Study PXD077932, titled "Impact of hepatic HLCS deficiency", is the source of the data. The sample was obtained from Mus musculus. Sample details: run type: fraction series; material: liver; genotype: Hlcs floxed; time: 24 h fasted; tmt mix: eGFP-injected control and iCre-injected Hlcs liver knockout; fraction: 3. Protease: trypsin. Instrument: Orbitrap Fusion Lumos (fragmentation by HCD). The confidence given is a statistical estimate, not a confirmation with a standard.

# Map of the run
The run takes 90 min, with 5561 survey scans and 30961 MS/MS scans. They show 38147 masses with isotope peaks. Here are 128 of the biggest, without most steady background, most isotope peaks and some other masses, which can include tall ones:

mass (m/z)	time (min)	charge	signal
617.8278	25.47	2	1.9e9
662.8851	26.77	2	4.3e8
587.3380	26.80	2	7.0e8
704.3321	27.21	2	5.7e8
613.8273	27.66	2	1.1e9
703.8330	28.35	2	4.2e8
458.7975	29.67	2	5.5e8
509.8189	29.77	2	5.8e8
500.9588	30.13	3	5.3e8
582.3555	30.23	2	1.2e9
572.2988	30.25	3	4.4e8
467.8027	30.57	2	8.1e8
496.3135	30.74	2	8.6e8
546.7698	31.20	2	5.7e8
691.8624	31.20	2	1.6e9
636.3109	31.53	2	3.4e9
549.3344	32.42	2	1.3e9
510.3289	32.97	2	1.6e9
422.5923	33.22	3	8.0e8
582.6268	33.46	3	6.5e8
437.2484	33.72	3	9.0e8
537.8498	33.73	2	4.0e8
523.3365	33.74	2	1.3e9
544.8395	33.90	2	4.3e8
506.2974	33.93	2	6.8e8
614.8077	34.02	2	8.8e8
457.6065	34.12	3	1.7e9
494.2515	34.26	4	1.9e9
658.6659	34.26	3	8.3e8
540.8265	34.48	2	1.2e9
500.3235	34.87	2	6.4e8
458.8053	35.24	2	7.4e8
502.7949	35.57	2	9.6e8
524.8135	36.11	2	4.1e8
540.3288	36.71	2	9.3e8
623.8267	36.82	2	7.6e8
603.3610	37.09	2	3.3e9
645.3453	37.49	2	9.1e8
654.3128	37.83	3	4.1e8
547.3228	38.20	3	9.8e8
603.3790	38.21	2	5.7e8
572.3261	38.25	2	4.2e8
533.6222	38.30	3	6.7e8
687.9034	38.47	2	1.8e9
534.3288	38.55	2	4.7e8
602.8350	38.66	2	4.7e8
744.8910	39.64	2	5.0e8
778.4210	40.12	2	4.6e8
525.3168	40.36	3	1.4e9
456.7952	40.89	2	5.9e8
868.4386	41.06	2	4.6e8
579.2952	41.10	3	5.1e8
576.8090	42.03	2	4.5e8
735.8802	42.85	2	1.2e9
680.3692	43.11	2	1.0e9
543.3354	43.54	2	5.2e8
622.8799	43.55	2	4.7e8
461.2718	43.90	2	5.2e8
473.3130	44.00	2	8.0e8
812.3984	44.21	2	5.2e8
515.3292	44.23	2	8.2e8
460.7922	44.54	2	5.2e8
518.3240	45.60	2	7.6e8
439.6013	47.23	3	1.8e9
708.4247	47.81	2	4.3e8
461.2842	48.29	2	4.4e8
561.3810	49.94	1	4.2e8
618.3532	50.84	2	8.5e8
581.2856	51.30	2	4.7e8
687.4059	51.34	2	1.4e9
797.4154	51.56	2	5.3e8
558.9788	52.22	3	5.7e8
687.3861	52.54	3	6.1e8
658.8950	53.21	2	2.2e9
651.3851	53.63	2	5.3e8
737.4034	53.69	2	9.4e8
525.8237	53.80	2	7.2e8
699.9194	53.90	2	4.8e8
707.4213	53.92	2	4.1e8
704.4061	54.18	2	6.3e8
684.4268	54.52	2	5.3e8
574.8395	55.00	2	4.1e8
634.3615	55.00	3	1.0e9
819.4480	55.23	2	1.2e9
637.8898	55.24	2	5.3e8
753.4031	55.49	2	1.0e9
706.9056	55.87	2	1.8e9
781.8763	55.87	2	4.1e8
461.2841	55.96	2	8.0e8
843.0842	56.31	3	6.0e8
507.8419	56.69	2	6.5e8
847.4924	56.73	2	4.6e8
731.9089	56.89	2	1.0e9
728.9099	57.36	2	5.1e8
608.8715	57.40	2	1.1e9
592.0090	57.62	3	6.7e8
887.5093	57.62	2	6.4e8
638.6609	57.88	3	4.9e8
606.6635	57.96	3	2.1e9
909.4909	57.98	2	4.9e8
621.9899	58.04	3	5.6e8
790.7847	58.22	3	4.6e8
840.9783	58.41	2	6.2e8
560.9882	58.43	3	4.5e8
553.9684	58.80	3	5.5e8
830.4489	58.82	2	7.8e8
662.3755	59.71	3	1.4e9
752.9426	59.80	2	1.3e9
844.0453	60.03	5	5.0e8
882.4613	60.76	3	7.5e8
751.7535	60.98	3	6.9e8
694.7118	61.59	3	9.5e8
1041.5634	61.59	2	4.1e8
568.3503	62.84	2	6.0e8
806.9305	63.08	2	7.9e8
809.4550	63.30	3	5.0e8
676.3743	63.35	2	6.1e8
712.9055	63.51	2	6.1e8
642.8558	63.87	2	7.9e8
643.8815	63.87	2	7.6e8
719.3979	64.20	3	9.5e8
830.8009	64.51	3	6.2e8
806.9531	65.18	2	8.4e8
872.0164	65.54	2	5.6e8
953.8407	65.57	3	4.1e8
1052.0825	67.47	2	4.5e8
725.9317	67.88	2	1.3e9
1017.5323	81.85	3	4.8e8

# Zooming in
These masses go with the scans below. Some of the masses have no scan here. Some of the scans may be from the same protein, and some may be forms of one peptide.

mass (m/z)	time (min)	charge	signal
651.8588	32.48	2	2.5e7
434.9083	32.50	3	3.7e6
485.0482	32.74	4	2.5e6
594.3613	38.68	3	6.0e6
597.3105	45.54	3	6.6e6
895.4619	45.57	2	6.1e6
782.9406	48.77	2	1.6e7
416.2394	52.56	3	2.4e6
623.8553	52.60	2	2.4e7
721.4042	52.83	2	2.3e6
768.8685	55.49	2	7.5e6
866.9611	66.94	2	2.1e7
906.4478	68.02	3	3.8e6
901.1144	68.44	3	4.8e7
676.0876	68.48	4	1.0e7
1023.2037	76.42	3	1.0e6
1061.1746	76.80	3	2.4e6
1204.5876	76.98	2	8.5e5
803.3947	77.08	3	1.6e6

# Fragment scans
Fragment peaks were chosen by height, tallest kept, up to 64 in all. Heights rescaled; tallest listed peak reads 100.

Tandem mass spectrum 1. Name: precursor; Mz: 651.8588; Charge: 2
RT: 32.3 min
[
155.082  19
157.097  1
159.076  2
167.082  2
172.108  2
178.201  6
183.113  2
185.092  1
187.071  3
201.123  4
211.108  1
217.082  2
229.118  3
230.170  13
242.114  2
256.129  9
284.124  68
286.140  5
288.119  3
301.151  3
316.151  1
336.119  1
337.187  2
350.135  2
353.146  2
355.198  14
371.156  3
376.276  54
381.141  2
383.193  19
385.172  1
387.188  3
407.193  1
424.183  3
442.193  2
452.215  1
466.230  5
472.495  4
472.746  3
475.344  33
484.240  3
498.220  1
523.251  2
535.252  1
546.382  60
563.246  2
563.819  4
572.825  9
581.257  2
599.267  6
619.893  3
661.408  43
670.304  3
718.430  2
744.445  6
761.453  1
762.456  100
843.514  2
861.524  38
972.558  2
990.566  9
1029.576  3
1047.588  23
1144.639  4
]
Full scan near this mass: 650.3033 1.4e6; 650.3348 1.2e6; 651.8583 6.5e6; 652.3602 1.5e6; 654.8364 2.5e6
Rank 1: ASPGEVTDAVK(tmt)
Probability correct: 99%
Protein: 1,5-anhydro-D-fructose reductase (Akr1e2, Q9DCT1)
Ions assigned: 155.082 int PG, 157.097 int SP-CO, 159.076 b2, 167.082 int SP-H2O, 183.113 int VT-H2O, 185.092 int SP, 187.071 int GE, 201.123 int VT, 211.108 int EV-H2O, 217.082 int TD, 229.118 int EV, 230.170 tag ion, 242.114 int SPG, 256.129 b3, 284.124 int PGE, 286.140 int GEV, 288.119 int TDA, 316.151 int VTD, 371.156 int SPGE, 376.276 y1, 383.193 int PGEV, 387.188 int GEVT, 424.183 b5-H2O, 442.193 b5, 475.344 y2, 484.240 int PGEVT, 523.251 b6-H2O, 546.382 y3, 563.819 y9-H2O^2, 572.825 y9^2, 599.267 int PGEVTD, 661.408 y4, 744.445 y5-H2O, 762.456 y5, 843.514 y6-H2O, 861.524 y6, 972.558 y7-H2O, 990.566 y7, 1029.576 y8-H2O, 1047.588 y8, 1144.639 y9

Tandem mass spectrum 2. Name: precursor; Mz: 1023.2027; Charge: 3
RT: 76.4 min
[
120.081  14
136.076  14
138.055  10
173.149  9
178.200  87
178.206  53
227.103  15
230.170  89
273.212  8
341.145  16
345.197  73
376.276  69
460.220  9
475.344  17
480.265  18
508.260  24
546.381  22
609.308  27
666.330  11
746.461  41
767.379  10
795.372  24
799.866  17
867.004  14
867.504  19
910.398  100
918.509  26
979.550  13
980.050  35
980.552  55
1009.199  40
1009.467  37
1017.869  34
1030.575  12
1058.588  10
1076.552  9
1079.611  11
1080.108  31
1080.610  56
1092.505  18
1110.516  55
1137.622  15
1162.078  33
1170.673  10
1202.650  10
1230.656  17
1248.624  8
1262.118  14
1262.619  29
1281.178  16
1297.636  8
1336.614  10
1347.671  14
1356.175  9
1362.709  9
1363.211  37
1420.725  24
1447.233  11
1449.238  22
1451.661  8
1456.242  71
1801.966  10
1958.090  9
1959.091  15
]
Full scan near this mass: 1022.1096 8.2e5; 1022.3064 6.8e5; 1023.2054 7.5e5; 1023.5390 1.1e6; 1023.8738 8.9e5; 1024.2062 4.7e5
Rank 1: (tmt)-DYTGEDVTPENFLAVLRGDAEAVK(tmt)
Probability correct: 99%
Protein: Legumain (Lgmn, O89017)
Ions assigned: 120.081 imm F, 136.076 imm Y, 230.170 tag ion, 341.145 int PEN, 345.197 b1, 376.276 y1, 475.344 y2, 480.265 a2, 508.260 b2, 546.381 y3, 609.308 b3, 666.330 b4, 746.461 y5, 767.379 a5, 795.372 b5, 910.398 b6, 918.509 y7, 979.550 y16^2, 1009.467 b7, 1079.611 y18^2, 1092.505 b8-H2O, 1110.516 b8, 1170.673 y9-NH3, 1336.614 b10, 1958.090 y16, 1959.091 y16+i

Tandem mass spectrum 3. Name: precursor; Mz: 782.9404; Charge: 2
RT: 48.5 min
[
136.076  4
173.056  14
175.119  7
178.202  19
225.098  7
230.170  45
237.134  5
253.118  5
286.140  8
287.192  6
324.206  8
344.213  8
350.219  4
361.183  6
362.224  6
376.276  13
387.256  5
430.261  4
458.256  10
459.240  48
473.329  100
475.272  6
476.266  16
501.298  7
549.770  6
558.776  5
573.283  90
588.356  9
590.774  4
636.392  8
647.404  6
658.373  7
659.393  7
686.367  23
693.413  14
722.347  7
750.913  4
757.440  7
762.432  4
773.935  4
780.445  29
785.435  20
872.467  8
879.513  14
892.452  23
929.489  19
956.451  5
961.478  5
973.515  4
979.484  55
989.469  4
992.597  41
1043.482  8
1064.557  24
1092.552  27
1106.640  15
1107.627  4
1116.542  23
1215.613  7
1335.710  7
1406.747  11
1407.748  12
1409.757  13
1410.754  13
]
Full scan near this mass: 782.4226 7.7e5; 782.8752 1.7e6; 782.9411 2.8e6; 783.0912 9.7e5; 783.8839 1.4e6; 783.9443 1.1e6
Rank 1: (tmt)-GGN(deam)NLVSGYPK(tmt)
Probability correct: 50%
Close rivals: (tmt)-GGNN(deam)LVSGYPK(tmt) (confidence 45%)
These differ only in where the modification sits.
Protein: Hemopexin (Hpx, Q91X72)
Ions assigned, assuming the first: 136.076 imm Y, 173.056 int GN(deam), 230.170 tag ion, 287.192 b1, 344.213 b2, 376.276 y1, 459.240 b3, 473.329 y2, 573.283 b4, 636.392 y3, 658.373 a5, 686.367 b5, 693.413 y4, 757.440 a6, 762.432 y5-H2O, 773.935 precursor-H2O^2, 780.445 y5, 785.435 b6, 872.467 b7, 879.513 y6, 929.489 b8, 992.597 y7, 1064.557 a9, 1092.552 b9, 1106.640 y8

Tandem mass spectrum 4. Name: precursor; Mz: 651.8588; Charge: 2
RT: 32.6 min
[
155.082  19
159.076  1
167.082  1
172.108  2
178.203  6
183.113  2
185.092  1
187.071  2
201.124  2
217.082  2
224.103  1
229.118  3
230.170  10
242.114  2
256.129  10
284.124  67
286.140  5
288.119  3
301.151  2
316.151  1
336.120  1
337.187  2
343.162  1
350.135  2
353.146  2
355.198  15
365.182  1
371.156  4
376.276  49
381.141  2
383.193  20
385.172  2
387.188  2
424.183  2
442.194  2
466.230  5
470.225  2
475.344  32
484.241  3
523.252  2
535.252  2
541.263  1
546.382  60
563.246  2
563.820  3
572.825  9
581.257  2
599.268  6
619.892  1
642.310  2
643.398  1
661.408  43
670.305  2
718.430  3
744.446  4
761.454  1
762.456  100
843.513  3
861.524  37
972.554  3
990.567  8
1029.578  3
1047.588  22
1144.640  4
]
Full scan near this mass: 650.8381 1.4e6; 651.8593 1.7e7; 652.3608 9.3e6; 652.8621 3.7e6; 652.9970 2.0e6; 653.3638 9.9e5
Same precursor as scan 1 and at about the same time. Recurring here: that scan's y3, y4, y5, y6, y7, y8, y9 and y9^2.
Rank 1: ASPGEVTDAVK(tmt)
Probability correct: 99%
Protein: 1,5-anhydro-D-fructose reductase (Akr1e2, Q9DCT1)
Ions assigned: 155.082 int PG, 159.076 b2, 167.082 int SP-H2O, 183.113 int VT-H2O, 185.092 int SP, 187.071 int GE, 201.124 int VT, 217.082 int TD, 224.103 int SPG-H2O, 229.118 int EV, 230.170 tag ion, 242.114 int SPG, 256.129 b3, 284.124 int PGE, 286.140 int GEV, 288.119 int TDA, 316.151 int VTD, 371.156 int SPGE, 376.276 y1, 383.193 int PGEV, 387.188 int GEVT, 424.183 b5-H2O, 442.194 b5, 475.344 y2, 484.241 int PGEVT, 523.252 b6-H2O, 541.263 b6, 546.382 y3, 563.820 y9-H2O^2, 572.825 y9^2, 599.268 int PGEVTD, 642.310 b7, 643.398 y4-H2O, 661.408 y4, 744.446 y5-H2O, 762.456 y5, 843.513 y6-H2O, 861.524 y6, 972.554 y7-H2O, 990.567 y7, 1029.578 y8-H2O, 1047.588 y8, 1144.640 y9

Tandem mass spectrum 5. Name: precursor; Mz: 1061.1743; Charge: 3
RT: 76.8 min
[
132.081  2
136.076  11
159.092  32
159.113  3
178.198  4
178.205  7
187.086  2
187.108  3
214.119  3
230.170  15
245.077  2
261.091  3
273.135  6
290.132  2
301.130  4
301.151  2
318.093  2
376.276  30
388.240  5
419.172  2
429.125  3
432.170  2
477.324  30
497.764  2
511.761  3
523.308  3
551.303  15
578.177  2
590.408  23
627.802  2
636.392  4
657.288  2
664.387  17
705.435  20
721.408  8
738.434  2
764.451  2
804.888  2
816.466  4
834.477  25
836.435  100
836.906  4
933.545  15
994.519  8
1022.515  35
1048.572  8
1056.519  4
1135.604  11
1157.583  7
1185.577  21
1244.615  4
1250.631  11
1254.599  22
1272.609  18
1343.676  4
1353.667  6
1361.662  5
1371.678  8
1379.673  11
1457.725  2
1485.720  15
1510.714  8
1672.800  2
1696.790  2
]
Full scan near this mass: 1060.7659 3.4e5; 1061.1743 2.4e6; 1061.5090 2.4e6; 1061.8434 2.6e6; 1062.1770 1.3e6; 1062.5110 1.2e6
Rank 1: (tmt)-GTYLGDWYSVNWMEDSDVEDLTK(tmt)
Probability correct: 99%
Protein: Legumain (Lgmn, O89017)
Ions assigned: 136.076 imm Y, 159.092 imm W, 159.113 int SV-CO, 187.108 int SV, 214.119 int VN, 230.170 tag ion, 245.077 int ED, 261.091 int ME, 273.135 int NW-CO, 301.130 int NW, 301.151 int SVN, 318.093 int DSD, 376.276 y1, 388.240 b2, 432.170 int NWM, 477.324 y2, 523.308 a3, 551.303 b3, 590.408 y3, 636.392 a4, 664.387 b4, 705.435 y4, 721.408 b5, 816.466 y5-H2O, 834.477 y5, 836.435 b6, 933.545 y6, 994.519 a7, 1022.515 b7, 1048.572 y7, 1135.604 y8, 1157.583 a8, 1185.577 b8, 1244.615 a9, 1250.631 y9, 1254.599 b9-H2O, 1272.609 b9, 1343.676 a10, 1353.667 b10-H2O, 1361.662 y10-H2O, 1371.678 b10, 1379.673 y10, 1457.725 a11, 1485.720 b11, 1510.714 y11, 1696.790 y12

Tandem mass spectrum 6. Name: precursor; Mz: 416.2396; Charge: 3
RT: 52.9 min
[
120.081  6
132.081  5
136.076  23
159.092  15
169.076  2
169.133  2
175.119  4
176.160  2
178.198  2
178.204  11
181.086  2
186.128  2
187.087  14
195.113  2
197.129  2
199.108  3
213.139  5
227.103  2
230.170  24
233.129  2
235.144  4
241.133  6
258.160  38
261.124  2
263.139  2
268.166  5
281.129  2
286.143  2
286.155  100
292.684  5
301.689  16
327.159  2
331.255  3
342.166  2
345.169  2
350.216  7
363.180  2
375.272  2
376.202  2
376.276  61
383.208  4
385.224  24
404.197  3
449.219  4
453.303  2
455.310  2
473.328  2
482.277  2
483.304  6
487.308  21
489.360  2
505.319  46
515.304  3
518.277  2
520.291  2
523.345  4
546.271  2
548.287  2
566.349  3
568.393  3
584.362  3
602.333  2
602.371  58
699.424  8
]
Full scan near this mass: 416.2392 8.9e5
Rank 1: VWVYPPEK(tmt)
Probability correct: 99%
Protein: Hemopexin (Hpx, Q91X72)
Ions assigned: 136.076 imm Y, 159.092 imm W, 195.113 int PP, 199.108 int PE-CO, 227.103 int PE, 230.170 tag ion, 233.129 int YP-CO, 235.144 int VY-CO, 258.160 a2, 261.124 int YP, 263.139 int VY, 286.155 b2, 292.684 y3-H2O^2, 301.689 y3^2, 350.216 y4^2, 376.276 y1, 385.224 b3, 449.219 int WVY, 487.308 y2-H2O, 505.319 y2, 520.291 a4, 546.271 int WVYP, 548.287 b4, 584.362 y3-H2O, 602.371 y3, 699.424 y4

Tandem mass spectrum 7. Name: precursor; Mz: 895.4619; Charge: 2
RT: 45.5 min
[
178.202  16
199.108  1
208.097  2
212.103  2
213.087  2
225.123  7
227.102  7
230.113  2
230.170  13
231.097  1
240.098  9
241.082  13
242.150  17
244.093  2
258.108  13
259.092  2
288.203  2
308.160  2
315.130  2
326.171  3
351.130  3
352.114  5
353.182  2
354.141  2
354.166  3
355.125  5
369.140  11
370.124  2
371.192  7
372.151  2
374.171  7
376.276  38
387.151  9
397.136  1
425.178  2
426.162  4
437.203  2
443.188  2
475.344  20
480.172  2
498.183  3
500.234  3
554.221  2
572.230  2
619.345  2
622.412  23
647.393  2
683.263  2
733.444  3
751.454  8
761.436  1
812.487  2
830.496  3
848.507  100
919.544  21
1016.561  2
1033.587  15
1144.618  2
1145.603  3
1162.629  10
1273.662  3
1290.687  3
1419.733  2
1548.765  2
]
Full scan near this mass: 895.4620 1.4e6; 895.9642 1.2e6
Rank 1: LQEEQENAPEFVK(tmt)
Probability correct: 99%
Protein: Protein FAM107B (Fam107b, Q3TGF2)
Ions assigned: 199.108 int PE-CO, 225.123 b2-NH3, 227.102 int PE, 230.113 int QE-CO, 230.170 tag ion, 231.097 int EE-CO, 240.098 int QE-H2O, 241.082 int EE-H2O, 242.150 b2, 244.093 int EN, 258.108 int QE, 259.092 int EE, 315.130 int ENA, 353.182 b3-H2O, 354.141 int QEN-H2O, 354.166 b3-NH3, 369.140 int QEE-H2O, 371.192 b3, 372.151 int QEN, 374.171 int PEF, 376.276 y1, 387.151 int QEE, 443.188 int QENA, 475.344 y2, 500.234 b4, 622.412 y3, 733.444 y4-H2O, 751.454 y4, 830.496 y5-H2O, 848.507 y5, 919.544 y6, 1016.561 y7-NH3, 1033.587 y7, 1144.618 y8-H2O, 1145.603 y8-NH3, 1162.629 y8, 1273.662 y9-NH3, 1290.687 y9, 1419.733 y10, 1548.765 y11

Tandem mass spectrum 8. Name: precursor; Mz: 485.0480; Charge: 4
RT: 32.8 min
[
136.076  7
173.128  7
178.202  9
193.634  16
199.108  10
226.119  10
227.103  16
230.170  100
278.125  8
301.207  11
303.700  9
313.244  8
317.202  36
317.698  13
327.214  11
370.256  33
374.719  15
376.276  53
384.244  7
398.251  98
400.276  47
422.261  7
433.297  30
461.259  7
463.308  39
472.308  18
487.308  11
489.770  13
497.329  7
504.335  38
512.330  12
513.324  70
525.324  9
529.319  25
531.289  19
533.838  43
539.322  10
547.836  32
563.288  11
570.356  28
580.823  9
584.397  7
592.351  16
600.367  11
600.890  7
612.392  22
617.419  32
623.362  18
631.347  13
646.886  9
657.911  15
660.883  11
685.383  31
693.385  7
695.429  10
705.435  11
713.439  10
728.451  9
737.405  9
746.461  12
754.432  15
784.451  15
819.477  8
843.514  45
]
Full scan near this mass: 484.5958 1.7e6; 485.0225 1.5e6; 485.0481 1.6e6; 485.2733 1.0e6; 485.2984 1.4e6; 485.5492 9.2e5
Rank 1: RGLAPQNK(tmt)PELQK(tmt)
Probability correct: 99%
Protein: Protein FAM107B (Fam107b, Q3TGF2)
Ions assigned: 230.170 tag ion, 327.214 b3, 370.256 a4, 376.276 y1, 398.251 b4, 422.261 y5^2, 487.308 y2-NH3, 504.335 y2, 539.322 b8-NH3^2, 547.836 b8^2, 600.367 int QNK(tmt), 600.890 y6^2, 617.419 y3, 623.362 b6, 657.911 y7^2, 660.883 b10^2, 728.451 y4-H2O, 737.405 b7, 746.461 y4, 843.514 y5

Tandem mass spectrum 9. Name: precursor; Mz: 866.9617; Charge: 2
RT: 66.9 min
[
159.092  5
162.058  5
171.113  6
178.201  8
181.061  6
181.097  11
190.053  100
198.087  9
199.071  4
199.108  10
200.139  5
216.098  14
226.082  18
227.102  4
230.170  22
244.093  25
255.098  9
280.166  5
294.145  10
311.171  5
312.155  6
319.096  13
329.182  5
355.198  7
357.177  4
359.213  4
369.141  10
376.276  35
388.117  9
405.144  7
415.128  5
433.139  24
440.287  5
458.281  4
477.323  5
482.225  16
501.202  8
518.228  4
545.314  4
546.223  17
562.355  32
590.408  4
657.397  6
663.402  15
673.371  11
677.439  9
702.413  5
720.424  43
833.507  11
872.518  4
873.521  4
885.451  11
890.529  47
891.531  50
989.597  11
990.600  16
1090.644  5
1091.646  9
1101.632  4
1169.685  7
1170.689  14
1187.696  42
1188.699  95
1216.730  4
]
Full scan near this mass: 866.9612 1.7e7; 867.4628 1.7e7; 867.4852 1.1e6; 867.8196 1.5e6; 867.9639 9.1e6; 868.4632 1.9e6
Rank 1: (ac)-M(ox)ENIPTVGLGTWK(tmt)
Probability correct: 99%
Protein: 1,5-anhydro-D-fructose reductase (Akr1e2, Q9DCT1)
Ions assigned: 159.092 imm W, 162.058 a1, 171.113 int GL, 181.097 int PT-H2O, 190.053 b1, 199.108 int PT, 216.098 int EN-CO, 226.082 int EN-H2O, 230.170 tag ion, 244.093 int EN, 255.098 b2-CH4SO, 319.096 b2, 329.182 int GLGT, 355.198 int PTVG, 357.177 int ENI, 369.141 b3-CH4SO, 376.276 y1, 405.144 a3, 415.128 b3-H2O, 433.139 b3, 482.225 b4-CH4SO, 518.228 a4, 546.223 b4, 562.355 y2, 663.402 y3, 702.413 y4-H2O, 720.424 y4, 833.507 y5, 872.518 y6-H2O, 873.521 y6-H2O+i, 890.529 y6, 891.531 y6+i, 989.597 y7, 1090.644 y8, 1169.685 y9-H2O, 1187.696 y9

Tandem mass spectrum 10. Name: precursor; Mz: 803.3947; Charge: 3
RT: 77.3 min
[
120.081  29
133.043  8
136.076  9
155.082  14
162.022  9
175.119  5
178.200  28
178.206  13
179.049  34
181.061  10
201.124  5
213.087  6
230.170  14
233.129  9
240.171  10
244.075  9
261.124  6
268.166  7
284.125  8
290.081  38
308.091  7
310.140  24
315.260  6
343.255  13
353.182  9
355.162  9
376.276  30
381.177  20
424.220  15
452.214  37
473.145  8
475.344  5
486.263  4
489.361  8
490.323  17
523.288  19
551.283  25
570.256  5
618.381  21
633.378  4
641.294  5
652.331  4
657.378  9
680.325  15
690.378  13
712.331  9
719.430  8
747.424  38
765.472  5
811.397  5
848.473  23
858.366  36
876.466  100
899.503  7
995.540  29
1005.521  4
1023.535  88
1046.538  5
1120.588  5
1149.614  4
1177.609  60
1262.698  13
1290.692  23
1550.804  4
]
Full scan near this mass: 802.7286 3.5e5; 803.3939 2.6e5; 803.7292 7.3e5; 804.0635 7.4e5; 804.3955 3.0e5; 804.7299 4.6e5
Rank 1: (tmt)-LFQEEFPGIPYPPDAAVEC(cam)
Probability correct: 99%
Protein: Hemopexin (Hpx, Q91X72)
Ions assigned: 120.081 imm F, 133.043 imm C(cam), 136.076 imm Y, 155.082 int PG, 179.049 y1, 213.087 int PD, 230.170 tag ion, 233.129 int PY-CO, 261.124 int PY, 268.166 int PGI, 284.125 int PDA, 290.081 y2-H2O, 308.091 y2, 310.140 int PPD, 315.260 a1, 343.255 b1, 355.162 int PDAA, 381.177 int PPDA, 452.214 int PPDAA, 490.323 b2, 551.283 int PPDAAV, 570.256 int PYPPD, 618.381 b3, 641.294 int PYPPDA, 719.430 a4, 747.424 b4, 848.473 a5, 858.366 y8, 876.466 b5, 995.540 a6, 1005.521 b6-H2O, 1023.535 b6, 1120.588 b7, 1149.614 a8, 1177.609 b8, 1262.698 a9, 1290.692 b9, 1550.804 b11

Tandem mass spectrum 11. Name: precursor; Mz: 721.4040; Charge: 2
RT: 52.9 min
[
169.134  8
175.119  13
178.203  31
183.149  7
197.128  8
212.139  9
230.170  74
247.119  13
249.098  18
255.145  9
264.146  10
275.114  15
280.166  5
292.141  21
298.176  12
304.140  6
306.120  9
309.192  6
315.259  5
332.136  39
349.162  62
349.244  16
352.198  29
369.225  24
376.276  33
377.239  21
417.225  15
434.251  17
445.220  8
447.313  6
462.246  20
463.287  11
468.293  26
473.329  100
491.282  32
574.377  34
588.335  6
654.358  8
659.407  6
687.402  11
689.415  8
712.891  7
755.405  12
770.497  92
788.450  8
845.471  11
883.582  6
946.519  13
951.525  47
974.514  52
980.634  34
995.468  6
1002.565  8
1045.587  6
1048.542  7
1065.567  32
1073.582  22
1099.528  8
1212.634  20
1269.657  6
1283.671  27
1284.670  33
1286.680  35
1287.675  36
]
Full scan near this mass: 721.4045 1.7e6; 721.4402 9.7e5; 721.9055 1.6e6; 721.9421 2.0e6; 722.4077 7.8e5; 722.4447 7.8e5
Rank 1: (tmt)-FNPVTGEVPPR
Probability correct: 99%
Protein: Hemopexin (Hpx, Q91X72)
Ions assigned: 175.119 y1, 230.170 tag ion, 255.145 y2-NH3, 280.166 int PVT-H2O, 298.176 int PVT, 349.244 a1, 352.198 y3-NH3, 369.225 y3, 377.239 b1, 463.287 a2, 468.293 y4, 491.282 b2, 588.335 b3, 654.358 y6, 659.407 a4, 687.402 b4, 712.891 precursor-NH3^2, 755.405 y7, 788.450 b5, 845.471 b6, 946.519 a7, 951.525 y9, 974.514 b7, 1045.587 a8, 1048.542 y10-NH3, 1065.567 y10, 1073.582 b8

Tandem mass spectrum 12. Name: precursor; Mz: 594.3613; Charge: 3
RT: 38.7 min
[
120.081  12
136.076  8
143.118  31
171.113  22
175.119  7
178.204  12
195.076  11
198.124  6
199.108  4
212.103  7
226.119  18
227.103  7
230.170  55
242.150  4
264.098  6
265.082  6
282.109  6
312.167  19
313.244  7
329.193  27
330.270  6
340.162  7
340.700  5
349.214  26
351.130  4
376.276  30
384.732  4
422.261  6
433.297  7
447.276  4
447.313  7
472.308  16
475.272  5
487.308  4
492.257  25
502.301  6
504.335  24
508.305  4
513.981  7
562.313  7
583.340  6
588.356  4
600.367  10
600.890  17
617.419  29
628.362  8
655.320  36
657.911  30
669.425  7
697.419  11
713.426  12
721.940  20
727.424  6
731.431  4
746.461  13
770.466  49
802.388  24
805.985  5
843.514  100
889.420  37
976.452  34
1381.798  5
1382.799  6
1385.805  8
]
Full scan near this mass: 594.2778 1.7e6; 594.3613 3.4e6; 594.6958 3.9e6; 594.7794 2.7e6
Against scan 8, this peptide measures about 156.10 Da lighter. The peaks in common include that scan's y1, y2, y3, y4, y5, y5^2, y6^2 and y7^2. Shifted by that mass: scan 8's b3 to 171.113 (b2 here), b4 to 242.150 (b3 here).
Rank 1: GLAPQNK(tmt)PELQK(tmt)
Probability correct: 99%
Protein: Protein FAM107B (Fam107b, Q3TGF2)
Ions assigned: 143.118 a2, 171.113 b2, 198.124 int PQ-CO, 199.108 int PE-CO, 226.119 int PQ, 227.103 int PE, 230.170 tag ion, 242.150 b3, 340.162 int PQN, 376.276 y1, 422.261 y5^2, 472.308 int NK(tmt), 487.308 y2-NH3, 504.335 y2, 513.981 y9^3, 588.356 precursor-H2O^3, 600.367 int QNK(tmt), 600.890 y6^2, 617.419 y3, 657.911 y7^2, 697.419 int PQNK(tmt), 713.426 y8-NH3^2, 721.940 y8^2, 746.461 y4, 770.466 y9^2, 805.985 y10^2, 843.514 y5

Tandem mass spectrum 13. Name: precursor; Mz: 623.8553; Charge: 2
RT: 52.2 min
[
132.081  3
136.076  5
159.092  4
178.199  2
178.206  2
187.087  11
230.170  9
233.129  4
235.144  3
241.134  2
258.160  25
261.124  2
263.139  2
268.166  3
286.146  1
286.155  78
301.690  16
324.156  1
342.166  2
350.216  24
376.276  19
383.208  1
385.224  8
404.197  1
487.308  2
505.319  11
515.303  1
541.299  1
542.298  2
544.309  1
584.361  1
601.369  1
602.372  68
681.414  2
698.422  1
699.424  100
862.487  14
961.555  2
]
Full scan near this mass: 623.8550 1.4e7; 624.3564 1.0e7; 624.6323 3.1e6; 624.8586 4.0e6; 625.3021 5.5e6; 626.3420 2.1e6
The same neutral mass as scan 6, in a different charge state. Recurring here: that scan's b2, b3, y1, y2, y3, y4 and y4^2.
Rank 1: VWVYPPEK(tmt)
Probability correct: 99%
Protein: Hemopexin (Hpx, Q91X72)
Ions assigned: 136.076 imm Y, 159.092 imm W, 230.170 tag ion, 233.129 int YP-CO, 235.144 int VY-CO, 258.160 a2, 261.124 int YP, 263.139 int VY, 286.155 b2, 324.156 int PPE, 350.216 y4^2, 376.276 y1, 385.224 b3, 487.308 y2-H2O, 505.319 y2, 584.361 y3-H2O, 602.372 y3, 681.414 y4-H2O, 699.424 y4, 862.487 y5, 961.555 y6

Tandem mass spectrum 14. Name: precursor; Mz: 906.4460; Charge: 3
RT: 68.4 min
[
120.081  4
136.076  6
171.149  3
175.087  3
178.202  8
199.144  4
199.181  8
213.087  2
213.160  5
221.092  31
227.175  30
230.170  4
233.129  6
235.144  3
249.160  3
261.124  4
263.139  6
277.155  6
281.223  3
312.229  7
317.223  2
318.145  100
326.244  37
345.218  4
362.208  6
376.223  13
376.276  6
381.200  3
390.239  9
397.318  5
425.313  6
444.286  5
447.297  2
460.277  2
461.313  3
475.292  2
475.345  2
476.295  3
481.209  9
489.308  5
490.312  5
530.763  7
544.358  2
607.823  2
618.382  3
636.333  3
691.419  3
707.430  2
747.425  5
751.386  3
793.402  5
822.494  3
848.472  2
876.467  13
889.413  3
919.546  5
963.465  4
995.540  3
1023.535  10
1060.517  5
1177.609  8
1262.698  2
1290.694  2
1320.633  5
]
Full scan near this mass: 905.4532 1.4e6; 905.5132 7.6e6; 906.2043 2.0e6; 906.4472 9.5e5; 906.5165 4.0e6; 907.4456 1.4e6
Rank 1: (tmt)-LFQEEFPGIPYPP(ox)DAAVEC(cam)HR
Probability correct: 10%
Close rivals: (tmt)-LFQEEFPGIP(ox)YPPDAAVEC(cam)HR (confidence 10%); (tmt)-LFQEEFPGIPYP(ox)PDAAVEC(cam)HR (confidence 10%); (tmt)-LFQEEFPGIPYPPDAAVEC(cam)H(ox)R (confidence 5%)
These differ only in where the modification sits.
Protein: Hemopexin (Hpx, Q91X72), if the peptide is right
Ions assigned, assuming the first: 120.081 imm F, 136.076 imm Y, 230.170 tag ion, 618.382 b3, 747.425 b4, 848.472 a5, 876.467 b5, 995.540 a6, 1023.535 b6, 1177.609 b8, 1262.698 a9, 1290.694 b9

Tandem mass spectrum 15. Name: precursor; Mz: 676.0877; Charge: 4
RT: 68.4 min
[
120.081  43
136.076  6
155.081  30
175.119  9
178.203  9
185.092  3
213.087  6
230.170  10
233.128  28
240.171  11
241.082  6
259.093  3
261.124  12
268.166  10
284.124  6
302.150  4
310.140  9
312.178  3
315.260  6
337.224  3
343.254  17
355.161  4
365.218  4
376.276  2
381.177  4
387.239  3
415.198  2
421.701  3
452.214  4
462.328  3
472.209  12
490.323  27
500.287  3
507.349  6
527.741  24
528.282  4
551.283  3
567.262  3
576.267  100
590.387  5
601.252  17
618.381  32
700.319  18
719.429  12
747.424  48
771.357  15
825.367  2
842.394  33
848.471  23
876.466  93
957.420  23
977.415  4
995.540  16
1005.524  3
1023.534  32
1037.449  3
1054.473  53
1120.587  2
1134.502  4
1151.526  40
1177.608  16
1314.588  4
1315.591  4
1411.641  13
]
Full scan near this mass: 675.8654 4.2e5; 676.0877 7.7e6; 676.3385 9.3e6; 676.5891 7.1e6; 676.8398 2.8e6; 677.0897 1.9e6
Relative to scan 10, this peptide measures about 293.16 Da heavier. Recurring here: that scan's b1, b2, b3, b4, b5, b6, b7 and b8. Moved by the same mass: that scan's y1 to 472.209 (y3 here), y2 to 601.252 (y4 here), y8 to 1151.526 (y10 here).
Rank 1: (tmt)-LFQEEFPGIPYPPDAAVEC(cam)HR
Probability correct: 99%
Protein: Hemopexin (Hpx, Q91X72)
Ions assigned: 120.081 imm F, 136.076 imm Y, 155.081 int PG, 175.119 y1, 185.092 int PD-CO, 213.087 int PD, 230.170 tag ion, 233.128 int PY-CO, 241.082 int EE-H2O, 259.093 int EE, 261.124 int PY, 268.166 int PGI, 284.124 int PDA, 302.150 int FPG, 310.140 int PPD, 312.178 y2, 315.260 a1, 343.254 b1, 355.161 int PDAA, 365.218 int PGIP, 381.177 int PPDA, 421.701 y7^2, 452.214 int PPDAA, 462.328 a2, 472.209 y3, 490.323 b2, 527.741 y9^2, 528.282 int PGIPY, 551.283 int PPDAAV, 567.262 y10-H2O^2, 576.267 y10^2, 590.387 a3, 601.252 y4, 618.381 b3, 700.319 y5, 719.429 a4, 747.424 b4, 771.357 y6, 825.367 y7-NH3, 842.394 y7, 848.471 a5, 876.466 b5, 957.420 y8, 995.540 a6, 1005.524 b6-H2O, 1023.534 b6, 1037.449 y9-NH3, 1054.473 y9, 1120.587 b7, 1134.502 y10-NH3, 1151.526 y10, 1177.608 b8, 1314.588 y11, 1315.591 y11+i, 1411.641 y12

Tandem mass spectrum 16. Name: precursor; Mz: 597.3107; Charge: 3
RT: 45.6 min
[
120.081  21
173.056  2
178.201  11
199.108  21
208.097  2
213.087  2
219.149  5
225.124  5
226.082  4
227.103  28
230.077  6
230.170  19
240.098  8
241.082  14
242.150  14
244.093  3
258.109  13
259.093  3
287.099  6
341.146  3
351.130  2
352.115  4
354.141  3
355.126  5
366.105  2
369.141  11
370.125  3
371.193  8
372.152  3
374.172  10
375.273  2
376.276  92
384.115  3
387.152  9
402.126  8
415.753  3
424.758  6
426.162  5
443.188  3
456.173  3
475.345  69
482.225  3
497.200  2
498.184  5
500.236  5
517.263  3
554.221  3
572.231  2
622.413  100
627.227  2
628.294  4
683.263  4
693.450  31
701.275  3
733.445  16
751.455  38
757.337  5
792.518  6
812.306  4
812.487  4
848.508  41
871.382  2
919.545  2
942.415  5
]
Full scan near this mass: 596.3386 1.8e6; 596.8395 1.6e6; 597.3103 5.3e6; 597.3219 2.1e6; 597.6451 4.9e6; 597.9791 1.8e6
Same neutral mass as scan 7, at another charge and at about the same time. The peaks in common include that scan's b3, b4, y1, y2, y3, y4, y5 and y6.
Rank 1: LQEEQENAPEFVK(tmt)
Probability correct: 99%
Protein: Protein FAM107B (Fam107b, Q3TGF2)
Ions assigned: 120.081 imm F, 199.108 int PE-CO, 225.124 b2-NH3, 226.082 int EN-H2O, 227.103 int PE, 230.170 tag ion, 240.098 int QE-H2O, 241.082 int EE-H2O, 242.150 b2, 244.093 int EN, 258.109 int QE, 259.093 int EE, 354.141 int QEN-H2O, 369.141 int QEE-H2O, 371.193 b3, 372.152 int QEN, 374.172 int PEF, 376.276 y1, 387.152 int QEE, 415.753 y5-H2O^2, 424.758 y5^2, 443.188 int QENA, 475.345 y2, 482.225 b4-H2O, 500.236 b4, 622.413 y3, 628.294 b5, 733.445 y4-H2O, 751.455 y4, 757.337 b6, 848.508 y5, 871.382 b7, 919.545 y6, 942.415 b8

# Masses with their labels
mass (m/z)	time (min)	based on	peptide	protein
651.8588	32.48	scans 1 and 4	ASPGEVTDAVK(tmt)	Akr1e2
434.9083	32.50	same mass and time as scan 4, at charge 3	ASPGEVTDAVK(tmt)	Akr1e2
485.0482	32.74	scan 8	RGLAPQNK(tmt)PELQK(tmt)	Fam107b
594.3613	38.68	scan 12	GLAPQNK(tmt)PELQK(tmt)	Fam107b
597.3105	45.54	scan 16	LQEEQENAPEFVK(tmt)	Fam107b
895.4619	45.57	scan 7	LQEEQENAPEFVK(tmt)	Fam107b
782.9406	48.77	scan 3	(tmt)-GGN(deam)NLVSGYPK(tmt) (site uncertain)	Hpx
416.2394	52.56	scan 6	VWVYPPEK(tmt)	Hpx
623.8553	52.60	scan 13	VWVYPPEK(tmt)	Hpx
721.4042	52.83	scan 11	(tmt)-FNPVTGEVPPR	Hpx
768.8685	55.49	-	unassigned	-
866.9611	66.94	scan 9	(ac)-M(ox)ENIPTVGLGTWK(tmt)	Akr1e2
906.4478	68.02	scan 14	(tmt)-LFQEEFPGIPYPP(ox)DAAVEC(cam)HR (only a guess)	Hpx, if the peptide is right
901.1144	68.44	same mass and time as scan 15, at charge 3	(tmt)-LFQEEFPGIPYPPDAAVEC(cam)HR	Hpx
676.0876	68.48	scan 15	(tmt)-LFQEEFPGIPYPPDAAVEC(cam)HR	Hpx
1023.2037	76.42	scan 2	(tmt)-DYTGEDVTPENFLAVLRGDAEAVK(tmt)	Lgmn
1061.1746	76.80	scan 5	(tmt)-GTYLGDWYSVNWMEDSDVEDLTK(tmt)	Lgmn
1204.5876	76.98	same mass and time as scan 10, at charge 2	(tmt)-LFQEEFPGIPYPPDAAVEC(cam)	Hpx
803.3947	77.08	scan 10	(tmt)-LFQEEFPGIPYPPDAAVEC(cam)	Hpx

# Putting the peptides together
- Scans 1, 4 and 9: 2 peptides of 1,5-anhydro-D-fructose reductase (Akr1e2, Q9DCT1). These scans cover residues 1-24 of its 301 residues.
- Scans 2 and 5: 2 peptides of Legumain (Lgmn, O89017). These scans cover residues 104-127 and 228-250 of its 435 residues.
- Scans 3, 6, 10, 11, 13 and 15: 5 peptides of Hemopexin (Hpx, Q91X72). These scans cover residues 115-122, 130-150, 208-218 and 331-341 of its 460 residues. Scan 14 may belong here too.
- Scans 7, 8, 12 and 16: 3 peptides of Protein FAM107B (Fam107b, Q3TGF2). These scans cover residues 43-55 and 101-113 of its 131 residues.